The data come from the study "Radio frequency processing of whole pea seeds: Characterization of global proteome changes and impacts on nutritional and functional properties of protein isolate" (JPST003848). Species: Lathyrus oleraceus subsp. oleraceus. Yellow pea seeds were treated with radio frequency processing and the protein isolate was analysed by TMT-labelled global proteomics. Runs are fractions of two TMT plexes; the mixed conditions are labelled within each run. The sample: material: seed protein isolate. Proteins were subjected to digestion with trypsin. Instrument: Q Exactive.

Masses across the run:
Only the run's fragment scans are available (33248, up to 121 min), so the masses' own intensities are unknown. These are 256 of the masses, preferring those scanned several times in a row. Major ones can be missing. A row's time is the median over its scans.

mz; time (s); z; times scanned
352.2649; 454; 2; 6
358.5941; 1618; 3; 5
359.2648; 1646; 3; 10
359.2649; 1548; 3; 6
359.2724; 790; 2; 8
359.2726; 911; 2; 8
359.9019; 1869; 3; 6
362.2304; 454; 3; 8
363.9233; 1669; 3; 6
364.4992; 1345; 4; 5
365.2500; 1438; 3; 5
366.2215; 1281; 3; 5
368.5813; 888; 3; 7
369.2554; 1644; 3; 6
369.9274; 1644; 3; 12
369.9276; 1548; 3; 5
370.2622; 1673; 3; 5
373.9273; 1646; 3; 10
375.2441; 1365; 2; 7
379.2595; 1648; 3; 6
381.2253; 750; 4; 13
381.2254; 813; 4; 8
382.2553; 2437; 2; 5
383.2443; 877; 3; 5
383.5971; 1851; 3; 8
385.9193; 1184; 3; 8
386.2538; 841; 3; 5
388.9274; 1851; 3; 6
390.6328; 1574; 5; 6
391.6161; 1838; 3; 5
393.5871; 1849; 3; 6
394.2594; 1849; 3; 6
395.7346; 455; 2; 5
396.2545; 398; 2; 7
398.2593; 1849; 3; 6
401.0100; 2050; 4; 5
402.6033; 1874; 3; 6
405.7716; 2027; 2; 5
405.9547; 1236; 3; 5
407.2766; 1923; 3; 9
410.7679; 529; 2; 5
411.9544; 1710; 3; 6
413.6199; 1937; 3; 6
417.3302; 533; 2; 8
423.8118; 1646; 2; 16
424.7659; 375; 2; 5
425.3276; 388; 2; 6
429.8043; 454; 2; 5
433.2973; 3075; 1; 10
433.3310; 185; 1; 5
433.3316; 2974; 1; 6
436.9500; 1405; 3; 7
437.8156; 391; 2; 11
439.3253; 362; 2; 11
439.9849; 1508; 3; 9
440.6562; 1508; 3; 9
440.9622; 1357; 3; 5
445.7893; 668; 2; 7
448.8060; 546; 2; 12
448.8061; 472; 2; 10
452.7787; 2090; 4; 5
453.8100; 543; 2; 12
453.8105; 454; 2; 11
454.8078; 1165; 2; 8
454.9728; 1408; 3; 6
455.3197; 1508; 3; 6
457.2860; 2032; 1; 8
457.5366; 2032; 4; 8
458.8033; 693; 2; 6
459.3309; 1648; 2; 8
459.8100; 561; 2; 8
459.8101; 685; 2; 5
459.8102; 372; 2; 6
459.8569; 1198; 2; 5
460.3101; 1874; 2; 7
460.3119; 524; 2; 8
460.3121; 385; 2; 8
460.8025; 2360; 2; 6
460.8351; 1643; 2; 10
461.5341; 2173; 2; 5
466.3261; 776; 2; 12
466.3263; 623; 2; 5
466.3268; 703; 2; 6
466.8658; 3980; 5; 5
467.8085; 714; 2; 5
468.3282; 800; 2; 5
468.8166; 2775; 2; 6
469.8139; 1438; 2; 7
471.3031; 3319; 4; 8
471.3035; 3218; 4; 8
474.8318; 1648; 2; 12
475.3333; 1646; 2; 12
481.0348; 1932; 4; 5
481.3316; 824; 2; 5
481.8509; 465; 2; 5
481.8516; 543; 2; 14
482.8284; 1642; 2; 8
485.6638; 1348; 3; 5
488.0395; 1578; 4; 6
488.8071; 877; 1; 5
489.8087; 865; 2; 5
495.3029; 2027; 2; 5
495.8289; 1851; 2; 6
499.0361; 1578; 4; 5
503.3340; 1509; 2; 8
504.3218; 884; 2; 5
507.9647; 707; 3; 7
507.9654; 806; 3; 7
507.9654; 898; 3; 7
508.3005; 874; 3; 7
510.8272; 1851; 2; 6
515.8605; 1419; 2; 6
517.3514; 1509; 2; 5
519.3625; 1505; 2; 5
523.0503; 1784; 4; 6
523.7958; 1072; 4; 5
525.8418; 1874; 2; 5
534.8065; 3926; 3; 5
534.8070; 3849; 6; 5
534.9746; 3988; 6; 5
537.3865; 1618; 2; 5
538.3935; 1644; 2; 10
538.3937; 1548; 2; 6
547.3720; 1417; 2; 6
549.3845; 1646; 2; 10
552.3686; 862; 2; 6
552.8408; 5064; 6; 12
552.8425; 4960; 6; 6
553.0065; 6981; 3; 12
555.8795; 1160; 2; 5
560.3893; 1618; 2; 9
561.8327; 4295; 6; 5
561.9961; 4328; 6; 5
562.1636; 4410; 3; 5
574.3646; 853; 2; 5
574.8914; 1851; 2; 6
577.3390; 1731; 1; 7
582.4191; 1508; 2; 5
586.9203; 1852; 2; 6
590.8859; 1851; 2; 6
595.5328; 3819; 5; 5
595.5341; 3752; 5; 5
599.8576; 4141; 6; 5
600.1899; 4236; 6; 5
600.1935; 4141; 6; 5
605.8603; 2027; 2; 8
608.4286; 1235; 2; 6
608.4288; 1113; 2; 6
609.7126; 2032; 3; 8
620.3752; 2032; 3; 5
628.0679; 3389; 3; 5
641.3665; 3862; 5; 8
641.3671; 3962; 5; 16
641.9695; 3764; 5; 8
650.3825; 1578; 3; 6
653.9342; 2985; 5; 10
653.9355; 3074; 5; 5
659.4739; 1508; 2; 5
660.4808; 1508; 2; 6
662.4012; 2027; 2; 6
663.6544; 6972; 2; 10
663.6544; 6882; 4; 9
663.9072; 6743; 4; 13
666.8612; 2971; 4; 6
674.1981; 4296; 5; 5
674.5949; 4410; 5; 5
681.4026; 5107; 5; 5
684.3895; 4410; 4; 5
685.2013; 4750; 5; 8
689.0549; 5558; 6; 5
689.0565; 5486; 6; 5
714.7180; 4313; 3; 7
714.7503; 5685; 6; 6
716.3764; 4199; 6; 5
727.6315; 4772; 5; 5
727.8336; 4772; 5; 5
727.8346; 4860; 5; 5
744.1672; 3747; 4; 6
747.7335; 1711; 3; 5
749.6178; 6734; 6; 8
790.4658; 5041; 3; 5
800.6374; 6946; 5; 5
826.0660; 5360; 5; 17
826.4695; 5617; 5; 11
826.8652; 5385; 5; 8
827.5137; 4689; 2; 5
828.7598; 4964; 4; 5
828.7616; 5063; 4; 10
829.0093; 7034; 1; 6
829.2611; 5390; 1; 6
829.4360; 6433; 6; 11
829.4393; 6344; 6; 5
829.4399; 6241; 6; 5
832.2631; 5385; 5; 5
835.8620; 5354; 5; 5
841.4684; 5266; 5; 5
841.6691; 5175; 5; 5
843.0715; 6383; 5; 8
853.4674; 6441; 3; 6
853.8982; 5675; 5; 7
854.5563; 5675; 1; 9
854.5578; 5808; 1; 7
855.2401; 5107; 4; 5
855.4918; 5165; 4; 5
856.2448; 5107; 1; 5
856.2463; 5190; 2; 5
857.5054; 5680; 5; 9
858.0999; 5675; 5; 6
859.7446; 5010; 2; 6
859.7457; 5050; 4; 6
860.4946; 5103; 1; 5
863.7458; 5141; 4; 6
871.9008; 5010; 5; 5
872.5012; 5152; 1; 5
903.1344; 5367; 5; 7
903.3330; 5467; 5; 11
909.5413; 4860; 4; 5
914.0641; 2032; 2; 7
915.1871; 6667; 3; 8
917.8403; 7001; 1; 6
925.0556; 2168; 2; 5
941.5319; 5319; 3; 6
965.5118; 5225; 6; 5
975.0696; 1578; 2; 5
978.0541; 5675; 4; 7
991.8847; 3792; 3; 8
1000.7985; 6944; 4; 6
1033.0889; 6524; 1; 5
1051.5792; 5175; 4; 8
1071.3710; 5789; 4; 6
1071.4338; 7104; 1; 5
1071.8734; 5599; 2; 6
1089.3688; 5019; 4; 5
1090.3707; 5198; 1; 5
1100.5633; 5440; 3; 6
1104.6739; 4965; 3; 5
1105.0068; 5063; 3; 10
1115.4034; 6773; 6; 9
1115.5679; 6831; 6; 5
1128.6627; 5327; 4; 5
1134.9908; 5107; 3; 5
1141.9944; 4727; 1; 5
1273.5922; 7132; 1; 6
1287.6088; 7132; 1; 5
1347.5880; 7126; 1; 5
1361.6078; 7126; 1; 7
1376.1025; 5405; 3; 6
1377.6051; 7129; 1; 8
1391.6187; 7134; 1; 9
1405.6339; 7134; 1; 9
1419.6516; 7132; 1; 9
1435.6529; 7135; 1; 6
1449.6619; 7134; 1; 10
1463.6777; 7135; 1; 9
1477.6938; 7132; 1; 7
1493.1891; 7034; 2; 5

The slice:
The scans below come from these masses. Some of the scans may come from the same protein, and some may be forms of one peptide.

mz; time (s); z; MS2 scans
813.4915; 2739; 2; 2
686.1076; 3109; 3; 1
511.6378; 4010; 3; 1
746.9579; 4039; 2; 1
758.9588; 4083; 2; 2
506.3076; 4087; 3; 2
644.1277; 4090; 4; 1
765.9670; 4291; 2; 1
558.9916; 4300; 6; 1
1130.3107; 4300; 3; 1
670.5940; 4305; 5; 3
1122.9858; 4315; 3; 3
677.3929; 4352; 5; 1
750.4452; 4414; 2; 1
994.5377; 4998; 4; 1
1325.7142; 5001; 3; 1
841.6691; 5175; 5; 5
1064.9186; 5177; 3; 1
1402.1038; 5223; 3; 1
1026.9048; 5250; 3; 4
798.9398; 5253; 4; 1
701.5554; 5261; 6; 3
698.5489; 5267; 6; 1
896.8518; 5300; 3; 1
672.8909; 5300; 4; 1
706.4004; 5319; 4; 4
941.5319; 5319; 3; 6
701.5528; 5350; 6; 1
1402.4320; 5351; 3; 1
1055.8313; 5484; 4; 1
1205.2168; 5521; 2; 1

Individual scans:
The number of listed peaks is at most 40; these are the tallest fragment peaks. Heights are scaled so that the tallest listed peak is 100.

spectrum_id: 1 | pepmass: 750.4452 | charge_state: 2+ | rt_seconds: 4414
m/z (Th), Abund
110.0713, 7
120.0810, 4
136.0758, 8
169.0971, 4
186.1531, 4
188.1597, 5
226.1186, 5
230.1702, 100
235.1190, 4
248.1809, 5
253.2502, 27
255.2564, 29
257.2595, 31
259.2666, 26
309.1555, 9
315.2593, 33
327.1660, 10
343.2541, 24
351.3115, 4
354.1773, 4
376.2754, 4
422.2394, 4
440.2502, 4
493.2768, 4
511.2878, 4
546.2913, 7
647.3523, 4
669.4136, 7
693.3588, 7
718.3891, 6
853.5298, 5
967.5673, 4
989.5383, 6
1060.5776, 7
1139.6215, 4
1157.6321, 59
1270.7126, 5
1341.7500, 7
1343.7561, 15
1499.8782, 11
Peaks accounted for: 230.1702 [whole tag], 1157.6321 [y11], 315.2593 [a1], 343.2541 [b1], 1499.8782 [precursor], 327.1660 [int PAGT], 136.0758 [immonium Y], 669.4136 [b5], 1060.5776 [y10], 989.5383 [y9], 718.3891 [y6], 226.1186 [int PAG], 853.5298 [b7], 511.2878 [int PAGTIA], 354.1773 [y3-NH3], 647.3523 [y5], 1139.6215 [y11-H2O], 440.2502 [int PAGTI]
Best hit: (+229.16)-LPAGTIAYLVN(-17.03)R (70%); alternatively something else (30%)
Protein: Vicilin (P13918), if the peptide is right

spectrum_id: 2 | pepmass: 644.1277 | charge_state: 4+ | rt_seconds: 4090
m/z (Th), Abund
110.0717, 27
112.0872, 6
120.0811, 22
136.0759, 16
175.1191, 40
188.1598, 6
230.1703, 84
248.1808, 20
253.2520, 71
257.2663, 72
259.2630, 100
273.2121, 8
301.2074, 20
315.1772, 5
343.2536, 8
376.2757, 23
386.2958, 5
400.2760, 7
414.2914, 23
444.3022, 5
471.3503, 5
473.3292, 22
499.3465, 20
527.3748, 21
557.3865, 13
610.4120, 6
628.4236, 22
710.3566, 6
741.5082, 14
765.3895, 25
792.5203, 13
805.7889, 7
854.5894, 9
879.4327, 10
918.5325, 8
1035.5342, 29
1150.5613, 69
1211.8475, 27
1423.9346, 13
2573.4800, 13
Peaks accounted for: no assignments
Best hit: unidentified

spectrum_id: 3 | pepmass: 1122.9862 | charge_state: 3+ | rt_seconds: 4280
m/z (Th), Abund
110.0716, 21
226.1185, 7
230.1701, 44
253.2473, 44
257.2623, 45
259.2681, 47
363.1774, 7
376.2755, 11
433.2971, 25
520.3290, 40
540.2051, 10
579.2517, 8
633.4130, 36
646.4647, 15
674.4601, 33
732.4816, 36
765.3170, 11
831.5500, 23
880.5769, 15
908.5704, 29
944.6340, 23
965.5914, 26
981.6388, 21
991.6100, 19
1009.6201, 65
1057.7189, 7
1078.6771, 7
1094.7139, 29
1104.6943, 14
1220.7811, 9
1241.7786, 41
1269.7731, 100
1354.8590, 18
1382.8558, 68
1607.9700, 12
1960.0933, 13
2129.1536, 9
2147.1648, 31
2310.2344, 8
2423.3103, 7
Peaks accounted for: 1269.7731 [b7], 1382.8558 [b8], 1009.6201 [b5], 230.1701 [whole tag], 1241.7786 [a7], 520.3290 [y3], 732.4816 [y5], 633.4130 [y4], 674.4601 [b2], 2147.1648 [b15], 908.5704 [b4], 433.2971 [y2], 944.6340 [y7], 831.5500 [y6], 110.0716 [immonium H], 991.6100 [b5-H2O], 1354.8590 [a8], 646.4647 [a2], 880.5769 [a4], 1104.6943 [b6-H2O], 1607.9700 [b10], 376.2755 [y1], 1220.7811 [y9], 2129.1536 [b15-H2O], 2310.2344 [b16], 579.2517 [int PQHTD], 2423.3103 [b17], 226.1185 [int PQ], 1057.7189 [y8], 363.1774 [int PQH]
Best hit: (+229.16)-SK(+229.16)PHTIFLPQHTDADYILVVLSGK(+229.16) (99%)
Protein: Vicilin (P13918)

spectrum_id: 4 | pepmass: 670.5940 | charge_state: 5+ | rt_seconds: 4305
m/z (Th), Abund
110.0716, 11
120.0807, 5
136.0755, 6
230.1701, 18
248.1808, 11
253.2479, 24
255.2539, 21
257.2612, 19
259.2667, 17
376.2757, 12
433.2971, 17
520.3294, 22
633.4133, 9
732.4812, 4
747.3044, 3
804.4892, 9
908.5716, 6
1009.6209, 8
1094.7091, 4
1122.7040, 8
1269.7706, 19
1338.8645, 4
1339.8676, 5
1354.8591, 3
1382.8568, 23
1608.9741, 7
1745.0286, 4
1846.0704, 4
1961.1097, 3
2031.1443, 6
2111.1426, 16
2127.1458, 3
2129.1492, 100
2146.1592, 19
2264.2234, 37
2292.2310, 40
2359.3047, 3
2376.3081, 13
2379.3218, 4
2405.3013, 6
Compared with scan 3, the neutral mass is about 18.00 Da lighter. Shared peaks include scan 3's b5, b7, b8, y1, y2, y3, y4 and y5. Shifted by that mass: scan 3's b15 to 2129.1492, b16 to 2292.2310, b17 to 2405.3013.
Peaks accounted for: 2129.1492 [b15], 2292.2310 [b16], 2264.2234 [a16], 1382.8568 [b8], 520.3294 [y3], 1269.7706 [b7], 230.1701 [whole tag], 433.2971 [y2], 2111.1426 [b15-H2O], 376.2757 [y1], 110.0716 [immonium H], 633.4133 [y4], 804.4892 [b10²⁺], 1009.6209 [b5], 1122.7040 [b6], 136.0755 [immonium Y], 2405.3013 [b17], 908.5716 [b4], 120.0807 [immonium F], 732.4812 [y5], 1846.0704 [b12], 1745.0286 [b11], 1094.7091 [a6], 1354.8591 [a8], 1961.1097 [b13]
Best hit: (+229.16)-SK(+229.16)PHTIFLPQHTDAD(-18.01)YILVVLSGK(+229.16) (60%); alternatively (+229.16)-SK(+229.16)PHTIFLPQHTD(-18.01)ADYILVVLSGK(+229.16) (20%); alternatively something else (20%)
Protein: Vicilin (P13918)

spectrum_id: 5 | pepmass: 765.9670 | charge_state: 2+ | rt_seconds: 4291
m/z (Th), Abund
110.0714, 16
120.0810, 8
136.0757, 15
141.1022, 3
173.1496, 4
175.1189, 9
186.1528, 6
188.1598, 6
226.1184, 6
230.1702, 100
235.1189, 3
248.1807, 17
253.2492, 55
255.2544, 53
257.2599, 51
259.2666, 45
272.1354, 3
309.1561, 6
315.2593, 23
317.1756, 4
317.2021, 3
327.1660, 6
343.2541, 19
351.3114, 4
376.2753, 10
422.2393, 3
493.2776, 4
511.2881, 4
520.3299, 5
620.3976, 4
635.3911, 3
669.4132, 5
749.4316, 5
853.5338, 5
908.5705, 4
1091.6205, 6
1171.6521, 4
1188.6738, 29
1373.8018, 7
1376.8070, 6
Peaks accounted for: no assignments
Best hit: not identified

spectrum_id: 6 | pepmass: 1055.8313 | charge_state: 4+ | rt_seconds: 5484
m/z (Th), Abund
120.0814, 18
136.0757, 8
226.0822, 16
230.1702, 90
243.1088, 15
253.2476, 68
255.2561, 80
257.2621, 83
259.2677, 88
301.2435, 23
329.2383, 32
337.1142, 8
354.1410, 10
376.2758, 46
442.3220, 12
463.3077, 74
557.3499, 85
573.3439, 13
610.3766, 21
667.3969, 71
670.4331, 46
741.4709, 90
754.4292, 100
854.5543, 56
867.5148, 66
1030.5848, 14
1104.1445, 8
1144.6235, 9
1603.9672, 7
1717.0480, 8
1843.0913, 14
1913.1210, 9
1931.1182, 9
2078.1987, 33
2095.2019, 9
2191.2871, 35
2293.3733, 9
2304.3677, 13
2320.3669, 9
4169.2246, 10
Peaks accounted for: no assignments
Best hit: unidentified

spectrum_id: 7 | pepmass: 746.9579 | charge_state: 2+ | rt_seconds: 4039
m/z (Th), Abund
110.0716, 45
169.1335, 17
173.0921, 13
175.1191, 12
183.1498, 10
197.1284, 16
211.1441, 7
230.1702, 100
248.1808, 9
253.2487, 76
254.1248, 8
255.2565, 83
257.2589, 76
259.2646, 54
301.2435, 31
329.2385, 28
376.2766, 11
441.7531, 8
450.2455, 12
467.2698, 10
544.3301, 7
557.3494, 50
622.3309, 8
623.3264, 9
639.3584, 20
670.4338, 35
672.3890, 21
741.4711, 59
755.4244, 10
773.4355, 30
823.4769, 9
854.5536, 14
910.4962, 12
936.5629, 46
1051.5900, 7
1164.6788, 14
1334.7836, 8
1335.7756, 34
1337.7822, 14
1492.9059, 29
Peaks accounted for: 230.1702 [whole tag], 741.4711 [b5], 557.3494 [b3], 936.5629 [y9], 670.4338 [b4], 301.2435 [a1], 1492.9059 [precursor], 329.2385 [b1], 639.3584 [y6], 854.5536 [b6], 1164.6788 [y11], 173.0921 [y2], 467.2698 [int PVNR], 823.4769 [y8], 622.3309 [y6-NH3], 1051.5900 [y10]
Best hit: (+229.16)-VLDLAIPVNRPG (99%)
Protein: Vicilin (P13918)

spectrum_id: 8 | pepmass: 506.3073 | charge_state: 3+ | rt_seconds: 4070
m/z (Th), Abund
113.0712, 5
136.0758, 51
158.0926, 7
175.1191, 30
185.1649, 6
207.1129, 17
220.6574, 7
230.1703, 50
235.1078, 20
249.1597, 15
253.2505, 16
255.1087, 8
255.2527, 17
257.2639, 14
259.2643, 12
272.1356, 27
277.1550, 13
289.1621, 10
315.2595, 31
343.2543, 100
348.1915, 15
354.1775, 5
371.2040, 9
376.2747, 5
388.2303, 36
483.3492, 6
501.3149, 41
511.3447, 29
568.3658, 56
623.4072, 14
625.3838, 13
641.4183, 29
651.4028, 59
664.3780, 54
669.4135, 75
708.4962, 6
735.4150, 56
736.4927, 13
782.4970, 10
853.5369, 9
Peaks accounted for: 343.2543 [b1], 669.4135 [b5], 651.4028 [b5-H2O], 568.3658 [b4], 735.4150 [y6], 664.3780 [y5], 136.0758 [immonium Y], 230.1703 [whole tag], 501.3149 [y4], 388.2303 [y3], 315.2595 [a1], 175.1191 [y1], 511.3447 [b3], 641.4183 [a5], 272.1356 [y2-NH3], 235.1078 [int AY], 207.1129 [int AY-CO], 249.1597 [int YL-CO], 348.1915 [int IAY], 277.1550 [int YL], 289.1621 [y2], 782.4970 [b6], 853.5369 [b7], 371.2040 [y3-NH3], 158.0926 [y1-NH3], 483.3492 [a3]
Best hit: (+229.16)-LPAGTIAYLVNR (99%)
Protein: Vicilin (P13918)

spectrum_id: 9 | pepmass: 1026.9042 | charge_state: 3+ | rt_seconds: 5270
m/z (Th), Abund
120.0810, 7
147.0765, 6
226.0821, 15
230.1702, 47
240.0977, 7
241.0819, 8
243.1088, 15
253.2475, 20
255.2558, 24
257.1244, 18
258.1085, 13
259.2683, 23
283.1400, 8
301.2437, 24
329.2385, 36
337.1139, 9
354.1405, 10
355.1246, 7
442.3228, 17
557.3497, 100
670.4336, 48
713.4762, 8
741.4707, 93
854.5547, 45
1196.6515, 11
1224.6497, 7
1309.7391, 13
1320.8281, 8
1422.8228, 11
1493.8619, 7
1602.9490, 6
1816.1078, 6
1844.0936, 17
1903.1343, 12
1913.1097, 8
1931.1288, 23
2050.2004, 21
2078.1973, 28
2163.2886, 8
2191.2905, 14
Peaks accounted for: 557.3497 [b3], 741.4707 [b5], 670.4336 [b4], 230.1702 [whole tag], 854.5547 [b6], 329.2385 [b1], 2078.1973 [b17], 301.2437 [a1], 1931.1288 [b16], 2050.2004 [a17], 257.1244 [y2-H2O], 442.3228 [b2], 1844.0936 [b15], 243.1088 [int NQ], 2191.2905 [b18], 258.1085 [y2-NH3], 1903.1343 [a16], 1913.1097 [b16-H2O], 713.4762 [a5], 283.1400 [int PGQ], 2163.2886 [a18], 1320.8281 [b10], 120.0810 [immonium F], 1816.1078 [a15], 147.0765 [y1], 1602.9490 [b13]
Best hit: (+229.16)-VLDLAIPVNRPGQIQSFLLSGNQNQQ (50%); alternatively (+229.16)-VLDLAIPVNRPGQLQSFLLSGNQNQQ (50%)
Protein: Vicilin (P13918)

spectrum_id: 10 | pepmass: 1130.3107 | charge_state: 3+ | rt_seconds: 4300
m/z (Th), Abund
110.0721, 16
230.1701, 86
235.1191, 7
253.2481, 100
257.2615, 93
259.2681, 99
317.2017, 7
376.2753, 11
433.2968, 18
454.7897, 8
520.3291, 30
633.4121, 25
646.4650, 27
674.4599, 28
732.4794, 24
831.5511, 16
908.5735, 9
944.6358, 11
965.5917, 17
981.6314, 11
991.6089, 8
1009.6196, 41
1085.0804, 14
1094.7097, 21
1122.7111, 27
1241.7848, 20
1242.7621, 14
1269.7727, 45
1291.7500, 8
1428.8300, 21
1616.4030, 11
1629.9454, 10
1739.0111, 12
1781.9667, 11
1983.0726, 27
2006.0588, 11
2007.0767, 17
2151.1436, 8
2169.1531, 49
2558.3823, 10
Relative to scan 3, the neutral mass is about 21.97 Da heavier. Shared peaks include scan 3's b7, y1, y2, y3, y4, y5, y6 and y7. Shifted by that mass: that scan's b15 to 2169.1531.
Peaks accounted for: 230.1701 [whole tag], 2169.1531 [b15], 1269.7727 [b7], 1009.6196 [b5], 520.3291 [y3], 674.4599 [b2], 646.4650 [a2], 1122.7111 [b6], 633.4121 [y4], 732.4794 [y5], 1428.8300 [y11], 1094.7097 [a6], 1241.7848 [a7], 433.2968 [y2], 2007.0767 [y16], 110.0721 [immonium H], 831.5511 [y6], 1085.0804 [b15²⁺], 981.6314 [a5], 1781.9667 [y14], 376.2753 [y1], 944.6358 [y7], 2558.3823 [b18], 908.5735 [b4], 991.6089 [b5-H2O], 454.7897 [b4²⁺], 2151.1436 [b15-H2O], 235.1191 [int PH], 317.2017 [b1]
Best hit: (+229.16)-SK(+229.16)PHTIFLPQHTDADYILVVLSGK(+229.16) plus a sodium ion in place of a proton (+21.982 Da), site not determined (90%)
Protein: Vicilin (P13918)

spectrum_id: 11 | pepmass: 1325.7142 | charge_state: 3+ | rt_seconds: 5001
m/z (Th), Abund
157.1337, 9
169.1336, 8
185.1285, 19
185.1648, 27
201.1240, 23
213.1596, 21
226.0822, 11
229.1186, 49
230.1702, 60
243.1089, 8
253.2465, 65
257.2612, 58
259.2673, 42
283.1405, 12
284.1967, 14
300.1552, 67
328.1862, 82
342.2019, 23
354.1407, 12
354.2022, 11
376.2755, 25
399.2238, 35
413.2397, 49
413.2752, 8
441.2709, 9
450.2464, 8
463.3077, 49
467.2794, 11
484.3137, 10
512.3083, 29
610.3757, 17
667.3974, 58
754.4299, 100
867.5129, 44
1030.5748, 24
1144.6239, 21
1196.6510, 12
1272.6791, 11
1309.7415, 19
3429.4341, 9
Peaks accounted for: 754.4299 [y5], 328.1862 [b3], 300.1552 [int DLA], 230.1702 [whole tag], 667.3974 [y4], 229.1186 [int LD], 413.2397 [int LDLA], 463.3077 [y2], 867.5129 [y6], 512.3083 [b5], 185.1648 [a2], 376.2755 [y1], 1030.5748 [y7], 342.2019 [int LDL], 201.1240 [int LS], 213.1596 [b2], 1144.6239 [y8], 185.1285 [int LA], 610.3757 [y3], 283.1405 [int PGQ], 1272.6791 [y9], 484.3137 [a5], 441.2709 [b4], 157.1337 [int LA-CO], 413.2752 [a4], 243.1089 [int NQ]
Best hit: VLDLAIPVNRPGQLQSFLLSGNQNQQNYLSGFSK(+229.16) (90%)
Protein: Vicilin (P13918)

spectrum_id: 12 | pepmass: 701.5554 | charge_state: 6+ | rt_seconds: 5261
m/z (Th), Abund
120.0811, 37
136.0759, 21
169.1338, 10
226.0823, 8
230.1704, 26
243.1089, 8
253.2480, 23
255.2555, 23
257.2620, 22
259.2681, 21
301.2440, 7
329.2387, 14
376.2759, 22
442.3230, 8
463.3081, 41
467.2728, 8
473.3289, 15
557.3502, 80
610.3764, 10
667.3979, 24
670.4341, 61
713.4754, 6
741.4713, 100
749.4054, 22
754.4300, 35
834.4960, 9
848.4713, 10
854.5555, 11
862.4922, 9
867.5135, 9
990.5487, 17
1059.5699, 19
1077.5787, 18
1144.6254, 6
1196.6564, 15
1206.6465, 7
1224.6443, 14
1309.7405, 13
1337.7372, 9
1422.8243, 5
Relative to scan 11, this peptide measures about 229.17 Da heavier. Shared peaks include that scan's y1, y2, y3, y4, y5, y6 and y8. Shifted by that mass: scan 11's b2 to 442.3230, b3 to 557.3502, b4 to 670.4341, b5 to 741.4713.
Peaks accounted for: 741.4713 [b5], 557.3502 [b3], 670.4341 [b4], 463.3081 [y2], 120.0811 [immonium F], 754.4300 [y5], 230.1704 [whole tag], 667.3979 [y4], 376.2759 [y1], 136.0759 [immonium Y], 329.2387 [b1], 854.5555 [b6], 610.3764 [y3], 867.5135 [y6], 467.2728 [int PVNR], 243.1089 [int NQ], 442.3230 [b2], 301.2440 [a1], 1144.6254 [y8], 713.4754 [a5]
Best hit: (+229.16)-VLDLAIPVNRPGQLQSFLLSGNQNQQNYLSGFSK(+229.16) (90%)
Protein: Vicilin (P13918)

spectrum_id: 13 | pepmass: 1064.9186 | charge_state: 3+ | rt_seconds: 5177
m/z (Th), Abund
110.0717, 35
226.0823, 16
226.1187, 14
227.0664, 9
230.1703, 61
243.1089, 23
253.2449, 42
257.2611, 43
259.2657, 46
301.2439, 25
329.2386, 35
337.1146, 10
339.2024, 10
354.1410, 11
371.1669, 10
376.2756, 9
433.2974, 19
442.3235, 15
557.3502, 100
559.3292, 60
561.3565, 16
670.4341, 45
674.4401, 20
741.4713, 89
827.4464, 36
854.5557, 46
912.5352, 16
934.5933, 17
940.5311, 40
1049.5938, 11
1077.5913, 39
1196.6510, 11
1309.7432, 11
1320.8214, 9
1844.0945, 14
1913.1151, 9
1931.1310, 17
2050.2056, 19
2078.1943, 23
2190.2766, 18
Relative to scan 12, this peptide measures about 1011.55 Da lighter. The peaks in common include scan 12's b1, b2, b3, b4, b5 and b6.
Peaks accounted for: 557.3502 [b3], 741.4713 [b5], 230.1703 [whole tag], 854.5557 [b6], 670.4341 [b4], 329.2386 [b1], 301.2439 [a1], 2078.1943 [b17], 243.1089 [y2-H2O], 2050.2056 [a17], 1931.1310 [b16], 442.3235 [b2], 1844.0945 [b15], 371.1669 [y3-H2O], 1320.8214 [b10], 1913.1151 [b16-H2O]
Best hit: (+229.16)-VLDLAIPVNRPGQLQSFLLSGNQNQQN (90%)
Protein: Vicilin (P13918)

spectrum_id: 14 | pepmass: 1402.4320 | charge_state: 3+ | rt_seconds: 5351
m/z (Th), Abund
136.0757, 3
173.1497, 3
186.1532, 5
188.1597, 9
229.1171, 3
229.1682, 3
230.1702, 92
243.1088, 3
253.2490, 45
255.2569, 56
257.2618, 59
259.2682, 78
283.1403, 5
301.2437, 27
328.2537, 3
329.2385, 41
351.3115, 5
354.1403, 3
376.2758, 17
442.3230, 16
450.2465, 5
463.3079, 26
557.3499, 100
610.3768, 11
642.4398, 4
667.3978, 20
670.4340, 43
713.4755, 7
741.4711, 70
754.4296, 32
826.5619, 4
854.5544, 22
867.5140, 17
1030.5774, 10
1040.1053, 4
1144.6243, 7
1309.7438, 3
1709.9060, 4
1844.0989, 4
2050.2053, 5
Peaks accounted for: 557.3499 [b3], 230.1702 [whole tag], 741.4711 [b5], 670.4340 [b4], 329.2385 [b1], 754.4296 [y5], 301.2437 [a1], 463.3079 [y2], 854.5544 [b6], 667.3978 [y4], 376.2758 [y1], 867.5140 [y6], 442.3230 [b2], 610.3768 [y3], 1030.5774 [y7], 713.4755 [a5], 1144.6243 [y8], 283.1403 [int PGQ], 1844.0989 [b15], 642.4398 [a4], 826.5619 [a6], 229.1171 [int LD], 243.1088 [int QN], 136.0757 [immonium Y]
Best hit: (+229.16)-VLDLAIPVNRPGQLQSFLLSGN(+0.98)QNQQNYLSGFSK(+229.16) (20%); alternatively (+229.16)-VLDLAIPVNRPGQLQSFLLSGNQN(+0.98)QQNYLSGFSK(+229.16) (20%); alternatively (+229.16)-VLDLAIPVNRPGQLQSFLLSGNQNQQNYLSGFSK(+229.16) isolated at M+1 (15%); alternatively (+229.16)-VLDLAIPVNRPGQLQSFLLSGNQNQQ(+0.98)NYLSGFSK(+229.16) (5%); alternatively something else (40%)
Protein: Vicilin (P13918), if the peptide is right

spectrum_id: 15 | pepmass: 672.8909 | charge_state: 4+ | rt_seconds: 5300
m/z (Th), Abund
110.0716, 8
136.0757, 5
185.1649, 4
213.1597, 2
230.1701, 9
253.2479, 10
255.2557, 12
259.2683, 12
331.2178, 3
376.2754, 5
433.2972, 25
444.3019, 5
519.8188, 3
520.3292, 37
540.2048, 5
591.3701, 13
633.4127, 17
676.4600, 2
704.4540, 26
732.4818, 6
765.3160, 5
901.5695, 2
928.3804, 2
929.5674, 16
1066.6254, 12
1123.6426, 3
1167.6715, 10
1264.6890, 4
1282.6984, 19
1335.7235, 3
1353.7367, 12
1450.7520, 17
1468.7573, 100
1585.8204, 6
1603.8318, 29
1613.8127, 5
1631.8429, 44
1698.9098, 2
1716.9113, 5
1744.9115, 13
Relative to scan 3, this peptide measures about 678.40 Da lighter. Recurring here: that scan's y1, y2, y3, y4 and y5. Shifted by that mass: that scan's b5 to 331.2178 (b1 here), b7 to 591.3701 (b3 here), b8 to 704.4540 (b4 here), b10 to 929.5674 (b6 here), b15 to 1468.7573 (b11 here).
Peaks accounted for: 1468.7573 [b11], 520.3292 [y3], 704.4540 [b4], 433.2972 [y2], 1282.6984 [b9], 633.4127 [y4], 1450.7520 [b11-H2O], 929.5674 [b6], 1744.9115 [b13], 591.3701 [b3], 1353.7367 [b10], 1066.6254 [b7], 1167.6715 [b8], 230.1701 [whole tag], 110.0716 [immonium H], 732.4818 [y5], 376.2754 [y1], 1613.8127 [b12-H2O], 136.0757 [immonium Y], 1716.9113 [a13], 444.3019 [b2], 1264.6890 [b9-H2O], 185.1649 [int LV-CO], 331.2178 [b1], 1335.7235 [b10-H2O], 901.5695 [a6], 213.1597 [int LV], 676.4600 [a4]
Best hit: (+229.16)-TIFLPQHTDADYILVVLSGK(+229.16) (99%)
Protein: Vicilin (P13918)

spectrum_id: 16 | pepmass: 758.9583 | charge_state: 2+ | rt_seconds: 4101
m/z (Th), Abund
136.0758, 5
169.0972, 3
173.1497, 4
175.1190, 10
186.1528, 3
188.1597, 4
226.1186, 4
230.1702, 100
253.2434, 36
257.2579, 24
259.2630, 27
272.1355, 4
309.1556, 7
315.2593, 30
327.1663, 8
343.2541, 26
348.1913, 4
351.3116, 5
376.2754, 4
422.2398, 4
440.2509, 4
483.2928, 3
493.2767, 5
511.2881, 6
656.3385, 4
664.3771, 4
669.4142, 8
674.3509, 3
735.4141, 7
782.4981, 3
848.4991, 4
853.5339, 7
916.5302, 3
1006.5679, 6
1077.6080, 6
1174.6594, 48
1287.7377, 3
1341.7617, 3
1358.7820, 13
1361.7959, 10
The same neutral mass as scan 8, in a different charge state. Shared peaks include scan 8's b1, b5, b6, b7, y1, y5 and y6.
Peaks accounted for: 230.1702 [whole tag], 1174.6594 [y11], 315.2593 [a1], 343.2541 [b1], 175.1190 [y1], 669.4142 [b5], 327.1663 [int PAGT], 853.5339 [b7], 735.4141 [y6], 511.2881 [int PAGTIA], 1077.6080 [y10], 1006.5679 [y9], 136.0758 [immonium Y], 272.1355 [y2-NH3], 226.1186 [int PAG], 348.1913 [int IAY], 664.3771 [y5], 848.4991 [y7], 440.2509 [int PAGTI], 782.4981 [b6]
Best hit: (+229.16)-LPAGTIAYLVNR (99%)
Protein: Vicilin (P13918)

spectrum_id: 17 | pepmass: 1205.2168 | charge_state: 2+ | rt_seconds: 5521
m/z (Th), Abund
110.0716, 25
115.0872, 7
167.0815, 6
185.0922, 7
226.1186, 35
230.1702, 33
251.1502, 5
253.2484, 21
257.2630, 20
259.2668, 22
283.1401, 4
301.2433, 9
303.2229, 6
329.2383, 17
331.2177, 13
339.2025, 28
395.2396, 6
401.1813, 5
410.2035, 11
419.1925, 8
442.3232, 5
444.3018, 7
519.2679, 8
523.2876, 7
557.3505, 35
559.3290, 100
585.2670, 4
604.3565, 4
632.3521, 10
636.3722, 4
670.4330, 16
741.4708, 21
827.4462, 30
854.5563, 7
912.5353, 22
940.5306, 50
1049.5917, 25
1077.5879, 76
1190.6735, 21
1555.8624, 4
Peaks accounted for: 557.3505 [b3], 230.1702 [whole tag], 741.4708 [b5], 329.2383 [b1], 670.4330 [b4], 301.2433 [a1], 854.5563 [b6], 442.3232 [b2], 1555.8624 [y14]
Best hit: (+229.16)-VLDLAIPVNRPGQLQSFLLS (40%); alternatively (+229.16)-VLDLAIPVNRPGQIQSFLLS (40%); alternatively something else (20%)
Protein: Vicilin (P13918)

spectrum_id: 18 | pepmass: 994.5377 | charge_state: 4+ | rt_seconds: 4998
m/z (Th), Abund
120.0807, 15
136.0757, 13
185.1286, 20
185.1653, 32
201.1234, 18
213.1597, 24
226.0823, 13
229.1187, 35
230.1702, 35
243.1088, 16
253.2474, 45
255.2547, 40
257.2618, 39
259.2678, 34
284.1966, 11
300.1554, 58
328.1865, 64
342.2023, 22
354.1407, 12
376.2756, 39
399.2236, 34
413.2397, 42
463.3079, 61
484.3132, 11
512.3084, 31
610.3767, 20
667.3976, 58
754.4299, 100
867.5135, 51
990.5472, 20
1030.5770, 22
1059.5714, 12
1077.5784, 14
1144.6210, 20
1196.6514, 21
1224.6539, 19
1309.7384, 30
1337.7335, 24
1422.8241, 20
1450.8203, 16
The same neutral mass as scan 11, in a different charge state and at about the same time. Recurring here: that scan's y1, y2, y3, y4, y5, y6, y7 and y8.
Peaks accounted for: 754.4299 [y5], 328.1865 [b3], 463.3079 [y2], 300.1554 [int DLA], 667.3976 [y4], 867.5135 [y6], 413.2397 [int LDLA], 376.2756 [y1], 229.1187 [int LD], 230.1702 [whole tag], 185.1653 [a2], 512.3084 [b5], 213.1597 [b2], 1030.5770 [y7], 342.2023 [int LDL], 185.1286 [int LA], 610.3767 [y3], 1144.6210 [y8], 201.1234 [int LS], 243.1088 [int NQ], 120.0807 [immonium F], 136.0757 [immonium Y], 484.3132 [a5]
Best hit: VLDLAIPVNRPGQLQSFLLSGNQNQQNYLSGFSK(+229.16) (90%)
Protein: Vicilin (P13918)

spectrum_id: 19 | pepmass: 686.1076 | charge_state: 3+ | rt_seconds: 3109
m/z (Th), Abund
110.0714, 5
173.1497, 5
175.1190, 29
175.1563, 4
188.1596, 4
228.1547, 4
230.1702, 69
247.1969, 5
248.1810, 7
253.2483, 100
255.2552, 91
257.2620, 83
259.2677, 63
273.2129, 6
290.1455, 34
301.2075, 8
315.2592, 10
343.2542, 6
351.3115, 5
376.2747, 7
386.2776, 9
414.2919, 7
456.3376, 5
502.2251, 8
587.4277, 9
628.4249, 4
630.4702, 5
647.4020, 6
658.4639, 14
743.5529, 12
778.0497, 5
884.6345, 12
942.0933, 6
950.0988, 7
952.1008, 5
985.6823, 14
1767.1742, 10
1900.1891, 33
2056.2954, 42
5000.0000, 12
Peaks accounted for: 230.1702 [whole tag], 290.1455 [y2], 175.1190 [y1], 985.6823 [b5], 658.4639 [b2], 743.5529 [a3], 884.6345 [b4], 1767.1742 [b10], 587.4277 [b1], 386.2776 [b3²⁺], 502.2251 [y4], 630.4702 [a2], 778.0497 [b8²⁺]
Best hit: (+229.16)-K(+229.16)AILTVLK(+229.16)PDDR (99%)
Protein: Vicilin (P13918)

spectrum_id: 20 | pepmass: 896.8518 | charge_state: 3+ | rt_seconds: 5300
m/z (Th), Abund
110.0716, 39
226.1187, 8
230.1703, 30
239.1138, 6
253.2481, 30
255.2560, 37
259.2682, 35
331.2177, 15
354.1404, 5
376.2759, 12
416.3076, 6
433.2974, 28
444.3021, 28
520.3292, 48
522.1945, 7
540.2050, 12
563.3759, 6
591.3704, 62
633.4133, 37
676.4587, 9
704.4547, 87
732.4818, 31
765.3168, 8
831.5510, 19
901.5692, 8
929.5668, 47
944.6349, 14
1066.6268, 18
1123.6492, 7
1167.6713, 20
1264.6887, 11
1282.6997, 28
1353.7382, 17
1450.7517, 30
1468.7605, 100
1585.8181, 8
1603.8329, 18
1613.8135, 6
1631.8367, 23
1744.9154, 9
The same neutral mass as scan 15, in a different charge state and at about the same time. Recurring here: that scan's b10, b11, b13, y1, y2, y3, y4 and y5.
Peaks accounted for: 1468.7605 [b11], 704.4547 [b4], 591.3704 [b3], 520.3292 [y3], 929.5668 [b6], 110.0716 [immonium H], 633.4133 [y4], 732.4818 [y5], 1450.7517 [b11-H2O], 230.1703 [whole tag], 433.2974 [y2], 444.3021 [b2], 1282.6997 [b9], 1631.8367 [b12], 1167.6713 [b8], 831.5510 [y6], 1603.8329 [a12], 1066.6268 [b7], 1353.7382 [b10], 331.2177 [b1], 944.6349 [y7], 376.2759 [y1], 1264.6887 [b9-H2O], 676.4587 [a4], 1744.9154 [b13], 901.5692 [a6], 226.1187 [int PQ], 1613.8135 [b12-H2O], 239.1138 [int HT], 563.3759 [a3], 416.3076 [a2], 354.1404 [int HTD]
Best hit: (+229.16)-TIFLPQHTDADYILVVLSGK(+229.16) (99%)
Protein: Vicilin (P13918)

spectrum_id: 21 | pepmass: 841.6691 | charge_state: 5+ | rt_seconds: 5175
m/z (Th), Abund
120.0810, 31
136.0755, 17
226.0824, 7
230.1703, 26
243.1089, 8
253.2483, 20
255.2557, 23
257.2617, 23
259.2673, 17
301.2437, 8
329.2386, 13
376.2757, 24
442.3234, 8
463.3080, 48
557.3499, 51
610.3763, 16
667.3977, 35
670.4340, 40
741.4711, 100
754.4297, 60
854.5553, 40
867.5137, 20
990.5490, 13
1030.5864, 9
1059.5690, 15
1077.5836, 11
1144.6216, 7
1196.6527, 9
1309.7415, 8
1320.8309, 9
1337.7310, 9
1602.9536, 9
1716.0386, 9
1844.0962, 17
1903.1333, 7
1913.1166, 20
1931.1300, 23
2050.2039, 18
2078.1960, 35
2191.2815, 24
The same neutral mass as scan 12, at another charge. Shared peaks include that scan's b6, y1, y2, y3, y4, y5, y6 and y8.
Peaks accounted for: 741.4711 [b5], 754.4297 [y5], 557.3499 [b3], 463.3080 [y2], 854.5553 [b6], 670.4340 [b4], 2078.1960 [b17], 667.3977 [y4], 120.0810 [immonium F], 230.1703 [whole tag], 2191.2815 [b18], 376.2757 [y1], 1931.1300 [b16], 867.5137 [y6], 1913.1166 [b16-H2O], 2050.2039 [a17], 136.0755 [immonium Y], 1844.0962 [b15], 610.3763 [y3], 329.2386 [b1], 1030.5864 [y7], 1320.8309 [b10], 1716.0386 [b14], 1602.9536 [b13], 442.3234 [b2], 243.1089 [int NQ], 301.2437 [a1], 1903.1333 [a16], 1144.6216 [y8]
Best hit: (+229.16)-VLDLAIPVNRPGQLQSFLLSGNQNQQNYLSGFSK(+229.16) (99%)
Protein: Vicilin (P13918)

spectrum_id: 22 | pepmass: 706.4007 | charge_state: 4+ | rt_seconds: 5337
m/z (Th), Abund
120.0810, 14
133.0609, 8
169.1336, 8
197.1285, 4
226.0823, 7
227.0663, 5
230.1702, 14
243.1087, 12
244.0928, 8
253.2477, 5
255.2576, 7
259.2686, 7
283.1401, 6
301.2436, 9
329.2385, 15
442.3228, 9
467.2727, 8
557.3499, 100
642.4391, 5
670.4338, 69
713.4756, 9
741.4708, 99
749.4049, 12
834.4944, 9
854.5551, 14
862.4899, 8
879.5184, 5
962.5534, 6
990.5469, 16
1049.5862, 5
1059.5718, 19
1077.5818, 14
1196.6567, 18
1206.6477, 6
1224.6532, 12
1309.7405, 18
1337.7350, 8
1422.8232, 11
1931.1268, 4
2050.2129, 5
Peaks accounted for: 557.3499 [b3], 741.4708 [b5], 670.4338 [b4], 329.2385 [b1], 120.0810 [immonium F], 230.1702 [whole tag], 854.5551 [b6], 243.1087 [y2-H2O], 713.4756 [a5], 442.3228 [b2], 301.2436 [a1], 467.2727 [int PVNR], 244.0928 [y2-NH3], 169.1336 [int PV-CO], 133.0609 [y1], 283.1401 [int PGQ], 642.4391 [a4], 1931.1268 [b16], 197.1285 [int PV]
Best hit: (+229.16)-VLDLAIPVNRPGQIQSFLLSGNQN (45%); alternatively (+229.16)-VLDLAIPVNRPGQLQSFLLSGNQN (45%)
Protein: Vicilin (P13918)

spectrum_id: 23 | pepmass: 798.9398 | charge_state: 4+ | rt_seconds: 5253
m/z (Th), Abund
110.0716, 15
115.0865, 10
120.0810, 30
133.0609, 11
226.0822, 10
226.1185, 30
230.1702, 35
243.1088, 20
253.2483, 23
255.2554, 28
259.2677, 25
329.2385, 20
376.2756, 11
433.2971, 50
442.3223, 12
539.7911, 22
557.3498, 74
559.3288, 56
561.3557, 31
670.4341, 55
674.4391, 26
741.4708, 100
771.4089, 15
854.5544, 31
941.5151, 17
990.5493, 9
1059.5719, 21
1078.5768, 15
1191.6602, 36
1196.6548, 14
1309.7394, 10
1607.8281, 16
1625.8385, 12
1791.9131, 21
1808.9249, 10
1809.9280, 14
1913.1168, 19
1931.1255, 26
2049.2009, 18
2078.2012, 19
The same neutral mass as scan 13, at another charge. The peaks in common include scan 13's b1, b2, b3, b4, b5, b6, b16 and b17.
Peaks accounted for: 741.4708 [b5], 557.3498 [b3], 670.4341 [b4], 230.1702 [whole tag], 854.5544 [b6], 120.0810 [immonium F], 1931.1255 [b16], 243.1088 [y2-H2O], 329.2385 [b1], 1913.1168 [b16-H2O], 2078.2012 [b17], 442.3223 [b2], 133.0609 [y1]
Best hit: (+229.16)-VLDLAIPVNRPGQLQSFLLSGNQNQQN (90%)
Protein: Vicilin (P13918)

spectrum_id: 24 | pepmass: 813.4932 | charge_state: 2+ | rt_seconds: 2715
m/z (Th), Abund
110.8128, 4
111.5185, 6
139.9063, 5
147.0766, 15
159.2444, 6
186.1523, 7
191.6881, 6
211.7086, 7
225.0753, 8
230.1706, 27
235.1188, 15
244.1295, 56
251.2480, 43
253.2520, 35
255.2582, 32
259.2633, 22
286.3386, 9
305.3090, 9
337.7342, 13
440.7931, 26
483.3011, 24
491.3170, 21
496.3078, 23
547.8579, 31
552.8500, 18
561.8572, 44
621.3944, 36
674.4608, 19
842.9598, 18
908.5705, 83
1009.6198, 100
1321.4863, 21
Peaks accounted for: 1009.6198 [b5], 908.5705 [b4], 244.1295 [y2], 561.8572 [b6²⁺], 230.1706 [whole tag], 496.3078 [b5-H2O²⁺], 674.4608 [b2], 552.8500 [b6-H2O²⁺], 147.0766 [y1], 235.1188 [int PH]
Best hit: (+229.16)-SK(+229.16)PHTIFLPQ (50%); alternatively (+229.16)-SK(+229.16)PHTLFLPQ (50%)
Protein: Vicilin (P13918)

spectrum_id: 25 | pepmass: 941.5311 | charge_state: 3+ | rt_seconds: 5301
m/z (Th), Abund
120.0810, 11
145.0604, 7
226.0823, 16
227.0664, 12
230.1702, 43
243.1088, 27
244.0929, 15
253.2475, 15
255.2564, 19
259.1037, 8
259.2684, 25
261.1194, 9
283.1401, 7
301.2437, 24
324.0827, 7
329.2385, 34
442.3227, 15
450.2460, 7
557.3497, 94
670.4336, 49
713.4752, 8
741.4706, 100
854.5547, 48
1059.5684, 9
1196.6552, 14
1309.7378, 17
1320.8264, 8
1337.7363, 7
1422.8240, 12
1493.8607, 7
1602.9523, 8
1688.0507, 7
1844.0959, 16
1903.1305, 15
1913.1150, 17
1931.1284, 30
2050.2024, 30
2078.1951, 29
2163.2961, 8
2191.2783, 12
Peaks accounted for: 741.4706 [b5], 557.3497 [b3], 670.4336 [b4], 854.5547 [b6], 230.1702 [whole tag], 329.2385 [b1], 1931.1284 [b16], 2050.2024 [a17], 2078.1951 [b17], 243.1088 [y2-H2O], 301.2437 [a1], 1913.1150 [b16-H2O], 1844.0959 [b15], 244.0929 [y2-NH3], 1903.1305 [a16], 442.3227 [b2], 2191.2783 [b18], 120.0810 [immonium F], 261.1194 [y2], 1320.8264 [b10], 2163.2961 [a18], 1602.9523 [b13], 259.1037 [int SGN], 713.4752 [a5], 283.1401 [int PGQ], 145.0604 [int SG]
Best hit: (+229.16)-VLDLAIPVNRPGQIQSFLLSGNQN (50%); alternatively (+229.16)-VLDLAIPVNRPGQLQSFLLSGNQN (50%)
Protein: Vicilin (P13918)

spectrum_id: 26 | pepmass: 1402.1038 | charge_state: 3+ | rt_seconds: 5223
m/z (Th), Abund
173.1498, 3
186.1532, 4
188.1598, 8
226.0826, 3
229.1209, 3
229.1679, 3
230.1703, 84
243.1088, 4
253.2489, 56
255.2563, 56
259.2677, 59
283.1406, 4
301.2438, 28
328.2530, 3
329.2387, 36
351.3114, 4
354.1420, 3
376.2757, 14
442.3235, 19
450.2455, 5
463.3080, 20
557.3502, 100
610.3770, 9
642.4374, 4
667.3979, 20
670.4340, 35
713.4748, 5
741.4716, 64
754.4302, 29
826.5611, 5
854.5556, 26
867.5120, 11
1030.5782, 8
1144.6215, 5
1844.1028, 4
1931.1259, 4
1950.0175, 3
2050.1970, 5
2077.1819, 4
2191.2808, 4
The same neutral mass as scan 12, at another charge. Recurring here: scan 12's b6, y1, y2, y3, y4, y5, y6 and y8.
Peaks accounted for: 557.3502 [b3], 230.1703 [whole tag], 741.4716 [b5], 329.2387 [b1], 670.4340 [b4], 754.4302 [y5], 301.2438 [a1], 854.5556 [b6], 463.3080 [y2], 667.3979 [y4], 442.3235 [b2], 376.2757 [y1], 867.5120 [y6], 610.3770 [y3], 1030.5782 [y7], 713.4748 [a5], 826.5611 [a6], 1144.6215 [y8], 642.4374 [a4], 283.1406 [int PGQ], 1844.1028 [b15], 1931.1259 [b16], 243.1088 [int NQ], 2191.2808 [b18]
Best hit: (+229.16)-VLDLAIPVNRPGQLQSFLLSGNQNQQNYLSGFSK(+229.16) (99%)
Protein: Vicilin (P13918)

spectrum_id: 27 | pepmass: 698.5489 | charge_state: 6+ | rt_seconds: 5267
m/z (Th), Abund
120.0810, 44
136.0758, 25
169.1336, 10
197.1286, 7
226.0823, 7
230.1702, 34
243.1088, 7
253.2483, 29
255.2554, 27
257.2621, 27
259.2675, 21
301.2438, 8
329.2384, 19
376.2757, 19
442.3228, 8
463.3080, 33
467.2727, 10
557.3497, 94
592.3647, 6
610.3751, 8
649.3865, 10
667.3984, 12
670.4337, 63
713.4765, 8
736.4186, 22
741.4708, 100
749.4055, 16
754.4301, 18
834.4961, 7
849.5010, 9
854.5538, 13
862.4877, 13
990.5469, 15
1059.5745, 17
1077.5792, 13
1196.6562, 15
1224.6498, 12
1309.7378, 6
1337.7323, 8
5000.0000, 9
Peaks accounted for: no assignments
Best hit: unknown

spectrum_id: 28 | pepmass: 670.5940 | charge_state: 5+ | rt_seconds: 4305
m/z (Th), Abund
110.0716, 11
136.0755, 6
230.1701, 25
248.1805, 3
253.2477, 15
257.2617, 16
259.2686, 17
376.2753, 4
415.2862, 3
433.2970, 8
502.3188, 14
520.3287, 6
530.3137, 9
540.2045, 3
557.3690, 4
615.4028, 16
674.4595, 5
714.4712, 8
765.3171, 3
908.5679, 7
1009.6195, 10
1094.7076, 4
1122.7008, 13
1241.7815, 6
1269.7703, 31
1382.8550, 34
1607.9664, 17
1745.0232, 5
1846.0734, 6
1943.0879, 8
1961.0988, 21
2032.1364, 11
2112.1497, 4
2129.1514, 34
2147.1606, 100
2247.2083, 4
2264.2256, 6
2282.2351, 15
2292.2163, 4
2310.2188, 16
Compared with scan 3, the neutral mass is about 18.00 Da lighter. The peaks in common include that scan's b5, b7, b8, b10, b15, b16, y1 and y2. Shifted by that mass: that scan's y3 to 502.3188, y4 to 615.4028, y5 to 714.4712.
Peaks accounted for: 2147.1606 [b15], 1382.8550 [b8], 2129.1514 [b15-H2O], 1269.7703 [b7], 230.1701 [whole tag], 1961.0988 [b13], 1607.9664 [b10], 2310.2188 [b16], 615.4028 [y4], 2282.2351 [a16], 502.3188 [y3], 1122.7008 [b6], 2032.1364 [b14], 110.0716 [immonium H], 1009.6195 [b5], 714.4712 [y5], 433.2970 [y2], 1943.0879 [b13-H2O], 908.5679 [b4], 136.0755 [immonium Y], 1846.0734 [b12], 1241.7815 [a7], 1745.0232 [b11], 674.4595 [b2], 1094.7076 [a6], 376.2753 [y1], 2292.2163 [b16-H2O], 415.2862 [y2-H2O]
Best hit: (+229.16)-SK(+229.16)PHTIFLPQHTDADYILVVLS(-18.01)GK(+229.16) (85%); alternatively something else (15%)
Protein: Vicilin (P13918)

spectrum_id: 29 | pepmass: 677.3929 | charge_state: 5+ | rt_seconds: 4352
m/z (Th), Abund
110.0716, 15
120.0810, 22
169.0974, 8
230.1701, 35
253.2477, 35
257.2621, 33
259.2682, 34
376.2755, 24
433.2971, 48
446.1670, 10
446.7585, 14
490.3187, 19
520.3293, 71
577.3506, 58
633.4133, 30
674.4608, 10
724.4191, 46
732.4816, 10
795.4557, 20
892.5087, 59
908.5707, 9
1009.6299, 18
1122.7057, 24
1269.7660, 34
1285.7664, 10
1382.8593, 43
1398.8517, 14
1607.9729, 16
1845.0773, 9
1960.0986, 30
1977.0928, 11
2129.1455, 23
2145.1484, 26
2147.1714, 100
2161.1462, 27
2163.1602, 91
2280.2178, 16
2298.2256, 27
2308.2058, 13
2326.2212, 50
Against scan 3, the neutral mass is about 15.99 Da heavier. Recurring here: that scan's b7, b8, b10, y1, y2, y3, y4 and y5. Moved by the same mass: scan 3's b15 to 2163.1602, b16 to 2326.2212.
Peaks accounted for: 2163.1602 [b15], 520.3293 [y3], 2326.2212 [b16], 433.2971 [y2], 1382.8593 [b8], 230.1701 [whole tag], 1269.7660 [b7], 633.4133 [y4], 2298.2256 [a16], 2145.1484 [b15-H2O], 376.2755 [y1], 1122.7057 [b6], 120.0810 [immonium F], 1607.9729 [b10], 110.0716 [immonium H], 2308.2058 [b16-H2O], 1977.0928 [b13], 674.4608 [b2], 732.4816 [y5], 908.5707 [b4]
Best hit: (+229.16)-SK(+229.16)PHTIFLPQH(+15.99)TDADYILVVLSGK(+229.16) (60%); alternatively (+229.16)-SK(+229.16)PHTIFLP(+15.99)QHTDADYILVVLSGK(+229.16) (10%); alternatively something else (30%)
Protein: Vicilin (P13918), if the peptide is right

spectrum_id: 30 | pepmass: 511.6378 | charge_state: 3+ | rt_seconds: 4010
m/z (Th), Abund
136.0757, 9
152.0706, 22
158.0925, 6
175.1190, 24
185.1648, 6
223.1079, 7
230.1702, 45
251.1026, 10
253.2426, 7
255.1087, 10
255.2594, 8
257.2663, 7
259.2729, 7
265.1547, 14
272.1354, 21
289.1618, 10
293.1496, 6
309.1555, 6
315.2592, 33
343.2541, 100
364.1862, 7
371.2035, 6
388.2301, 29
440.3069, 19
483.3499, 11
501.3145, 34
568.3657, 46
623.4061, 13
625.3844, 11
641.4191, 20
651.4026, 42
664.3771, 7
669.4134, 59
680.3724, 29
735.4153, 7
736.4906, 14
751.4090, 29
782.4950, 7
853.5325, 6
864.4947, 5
Peaks accounted for: no assignments
Best hit: unassigned

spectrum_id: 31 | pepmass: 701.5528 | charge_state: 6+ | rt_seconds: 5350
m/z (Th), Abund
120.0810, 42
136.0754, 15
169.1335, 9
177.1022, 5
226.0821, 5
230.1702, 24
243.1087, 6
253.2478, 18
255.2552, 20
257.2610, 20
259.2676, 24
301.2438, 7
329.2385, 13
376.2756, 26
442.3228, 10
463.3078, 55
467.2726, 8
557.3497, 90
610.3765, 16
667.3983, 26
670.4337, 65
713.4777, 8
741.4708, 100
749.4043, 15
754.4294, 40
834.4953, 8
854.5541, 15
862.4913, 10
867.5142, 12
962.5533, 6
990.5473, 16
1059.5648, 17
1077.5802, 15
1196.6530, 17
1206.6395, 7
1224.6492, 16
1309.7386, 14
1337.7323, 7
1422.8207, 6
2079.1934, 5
The same precursor as scan 12. Recurring here: scan 12's b5, b6, y1, y2, y3, y4, y5 and y6.
Peaks accounted for: 741.4708 [b5], 557.3497 [b3], 670.4337 [b4], 463.3078 [y2], 120.0810 [immonium F], 754.4294 [y5], 376.2756 [y1], 667.3983 [y4], 230.1702 [whole tag], 610.3765 [y3], 854.5541 [b6], 136.0754 [immonium Y], 329.2385 [b1], 867.5142 [y6], 442.3228 [b2], 467.2726 [int PVNR], 713.4777 [a5], 301.2438 [a1], 243.1087 [int NQ]
Best hit: (+229.16)-VLDLAIPVNRPGQLQSFLLSGNQNQQNYLSGFSK(+229.16) (90%)
Protein: Vicilin (P13918)

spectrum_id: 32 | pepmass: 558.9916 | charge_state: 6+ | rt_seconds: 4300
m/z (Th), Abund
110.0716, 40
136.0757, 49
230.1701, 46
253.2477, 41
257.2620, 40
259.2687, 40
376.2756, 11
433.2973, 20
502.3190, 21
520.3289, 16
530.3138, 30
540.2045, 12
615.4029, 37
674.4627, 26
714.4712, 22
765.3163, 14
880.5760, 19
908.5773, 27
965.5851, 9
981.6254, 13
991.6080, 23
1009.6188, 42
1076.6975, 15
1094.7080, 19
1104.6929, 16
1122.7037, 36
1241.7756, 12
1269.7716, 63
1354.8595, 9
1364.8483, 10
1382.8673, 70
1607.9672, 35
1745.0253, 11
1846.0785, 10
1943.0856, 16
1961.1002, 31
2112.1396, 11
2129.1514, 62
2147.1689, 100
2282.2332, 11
Same neutral mass as scan 28, at another charge and at about the same time. Shared peaks include scan 28's b12, b13, b15, y1, y2, y3, y4 and y5.
Peaks accounted for: 2147.1689 [b15], 1382.8673 [b8], 1269.7716 [b7], 2129.1514 [b15-H2O], 136.0757 [immonium Y], 230.1701 [whole tag], 1009.6188 [b5], 110.0716 [immonium H], 615.4029 [y4], 1122.7037 [b6], 1607.9672 [b10], 1961.1002 [b13], 908.5773 [b4], 674.4627 [b2], 991.6080 [b5-H2O], 714.4712 [y5], 502.3190 [y3], 433.2973 [y2], 1094.7080 [a6], 880.5760 [a4], 1104.6929 [b6-H2O], 1943.0856 [b13-H2O], 981.6254 [a5], 1241.7756 [a7], 376.2756 [y1], 1745.0253 [b11], 1846.0785 [b12], 1364.8483 [b8-H2O], 1354.8595 [a8]
Best hit: (+229.16)-SK(+229.16)PHTIFLPQHTDADYILVVLS(-18.01)GK(+229.16) (80%); alternatively something else (20%)
Protein: Vicilin (P13918), if the peptide is right

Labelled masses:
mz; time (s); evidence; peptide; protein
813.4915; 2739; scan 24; (+229.16)-SK(+229.16)PHTIFLPQ (I or L uncertain); Vicilin (P13918)
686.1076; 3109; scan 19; (+229.16)-K(+229.16)AILTVLK(+229.16)PDDR; Vicilin (P13918)
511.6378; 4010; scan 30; unknown; -
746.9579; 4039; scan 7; (+229.16)-VLDLAIPVNRPG; Vicilin (P13918)
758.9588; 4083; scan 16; (+229.16)-LPAGTIAYLVNR; Vicilin (P13918)
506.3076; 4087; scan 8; (+229.16)-LPAGTIAYLVNR; Vicilin (P13918)
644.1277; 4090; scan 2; unknown; -
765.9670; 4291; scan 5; unknown; -
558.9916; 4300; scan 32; (+229.16)-SK(+229.16)PHTIFLPQHTDADYILVVLS(-18.01)GK(+229.16) (uncertain); Vicilin (P13918), if the peptide is right
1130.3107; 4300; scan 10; (+229.16)-SK(+229.16)PHTIFLPQHTDADYILVVLSGK(+229.16) and a sodium ion in place of a proton (+21.982 Da), position not fixed by the fragments; Vicilin (P13918)
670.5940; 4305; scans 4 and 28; (+229.16)-SK(+229.16)PHTIFLPQHTDADYILVVLS(-18.01)GK(+229.16); Vicilin (P13918)
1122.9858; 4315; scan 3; (+229.16)-SK(+229.16)PHTIFLPQHTDADYILVVLSGK(+229.16); Vicilin (P13918)
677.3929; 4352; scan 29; (+229.16)-SK(+229.16)PHTIFLPQH(+15.99)TDADYILVVLSGK(+229.16) (uncertain); Vicilin (P13918), if the peptide is right
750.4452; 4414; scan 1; (+229.16)-LPAGTIAYLVN(-17.03)R (uncertain); Vicilin (P13918), if the peptide is right
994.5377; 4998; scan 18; VLDLAIPVNRPGQLQSFLLSGNQNQQNYLSGFSK(+229.16); Vicilin (P13918)
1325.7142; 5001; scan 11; VLDLAIPVNRPGQLQSFLLSGNQNQQNYLSGFSK(+229.16); Vicilin (P13918)
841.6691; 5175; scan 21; (+229.16)-VLDLAIPVNRPGQLQSFLLSGNQNQQNYLSGFSK(+229.16); Vicilin (P13918)
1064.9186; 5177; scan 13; (+229.16)-VLDLAIPVNRPGQLQSFLLSGNQNQQN; Vicilin (P13918)
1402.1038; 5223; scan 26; (+229.16)-VLDLAIPVNRPGQLQSFLLSGNQNQQNYLSGFSK(+229.16); Vicilin (P13918)
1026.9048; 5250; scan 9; (+229.16)-VLDLAIPVNRPGQIQSFLLSGNQNQQ (I or L uncertain); Vicilin (P13918)
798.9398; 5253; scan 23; (+229.16)-VLDLAIPVNRPGQLQSFLLSGNQNQQN; Vicilin (P13918)
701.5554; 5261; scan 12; (+229.16)-VLDLAIPVNRPGQLQSFLLSGNQNQQNYLSGFSK(+229.16); Vicilin (P13918)
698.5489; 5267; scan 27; unknown; -
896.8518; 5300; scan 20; (+229.16)-TIFLPQHTDADYILVVLSGK(+229.16); Vicilin (P13918)
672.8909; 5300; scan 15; (+229.16)-TIFLPQHTDADYILVVLSGK(+229.16); Vicilin (P13918)
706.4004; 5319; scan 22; (+229.16)-VLDLAIPVNRPGQIQSFLLSGNQN (I or L uncertain); Vicilin (P13918)
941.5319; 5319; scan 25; (+229.16)-VLDLAIPVNRPGQIQSFLLSGNQN (I or L uncertain); Vicilin (P13918)
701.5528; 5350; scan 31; (+229.16)-VLDLAIPVNRPGQLQSFLLSGNQNQQNYLSGFSK(+229.16); Vicilin (P13918)
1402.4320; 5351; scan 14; (+229.16)-VLDLAIPVNRPGQLQSFLLSGN(+0.98)QNQQNYLSGFSK(+229.16) (only a guess); Vicilin (P13918), if the peptide is right
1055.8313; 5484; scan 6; unknown; -
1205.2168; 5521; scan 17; (+229.16)-VLDLAIPVNRPGQLQSFLLS (I or L uncertain); Vicilin (P13918)

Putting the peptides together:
- Scans 3, 4, 7, 8, 9, 10, 11, 12, 13, 15, 16, 17, 18, 19, 20, 21, 22, 23, 24, 25, 26, 28 and 31: 11 peptides of Vicilin (P13918). These scans cover residues 80-114, 127-138 and 146-179 of its 459 residues. Scans 1, 14, 29 and 32 may belong here too.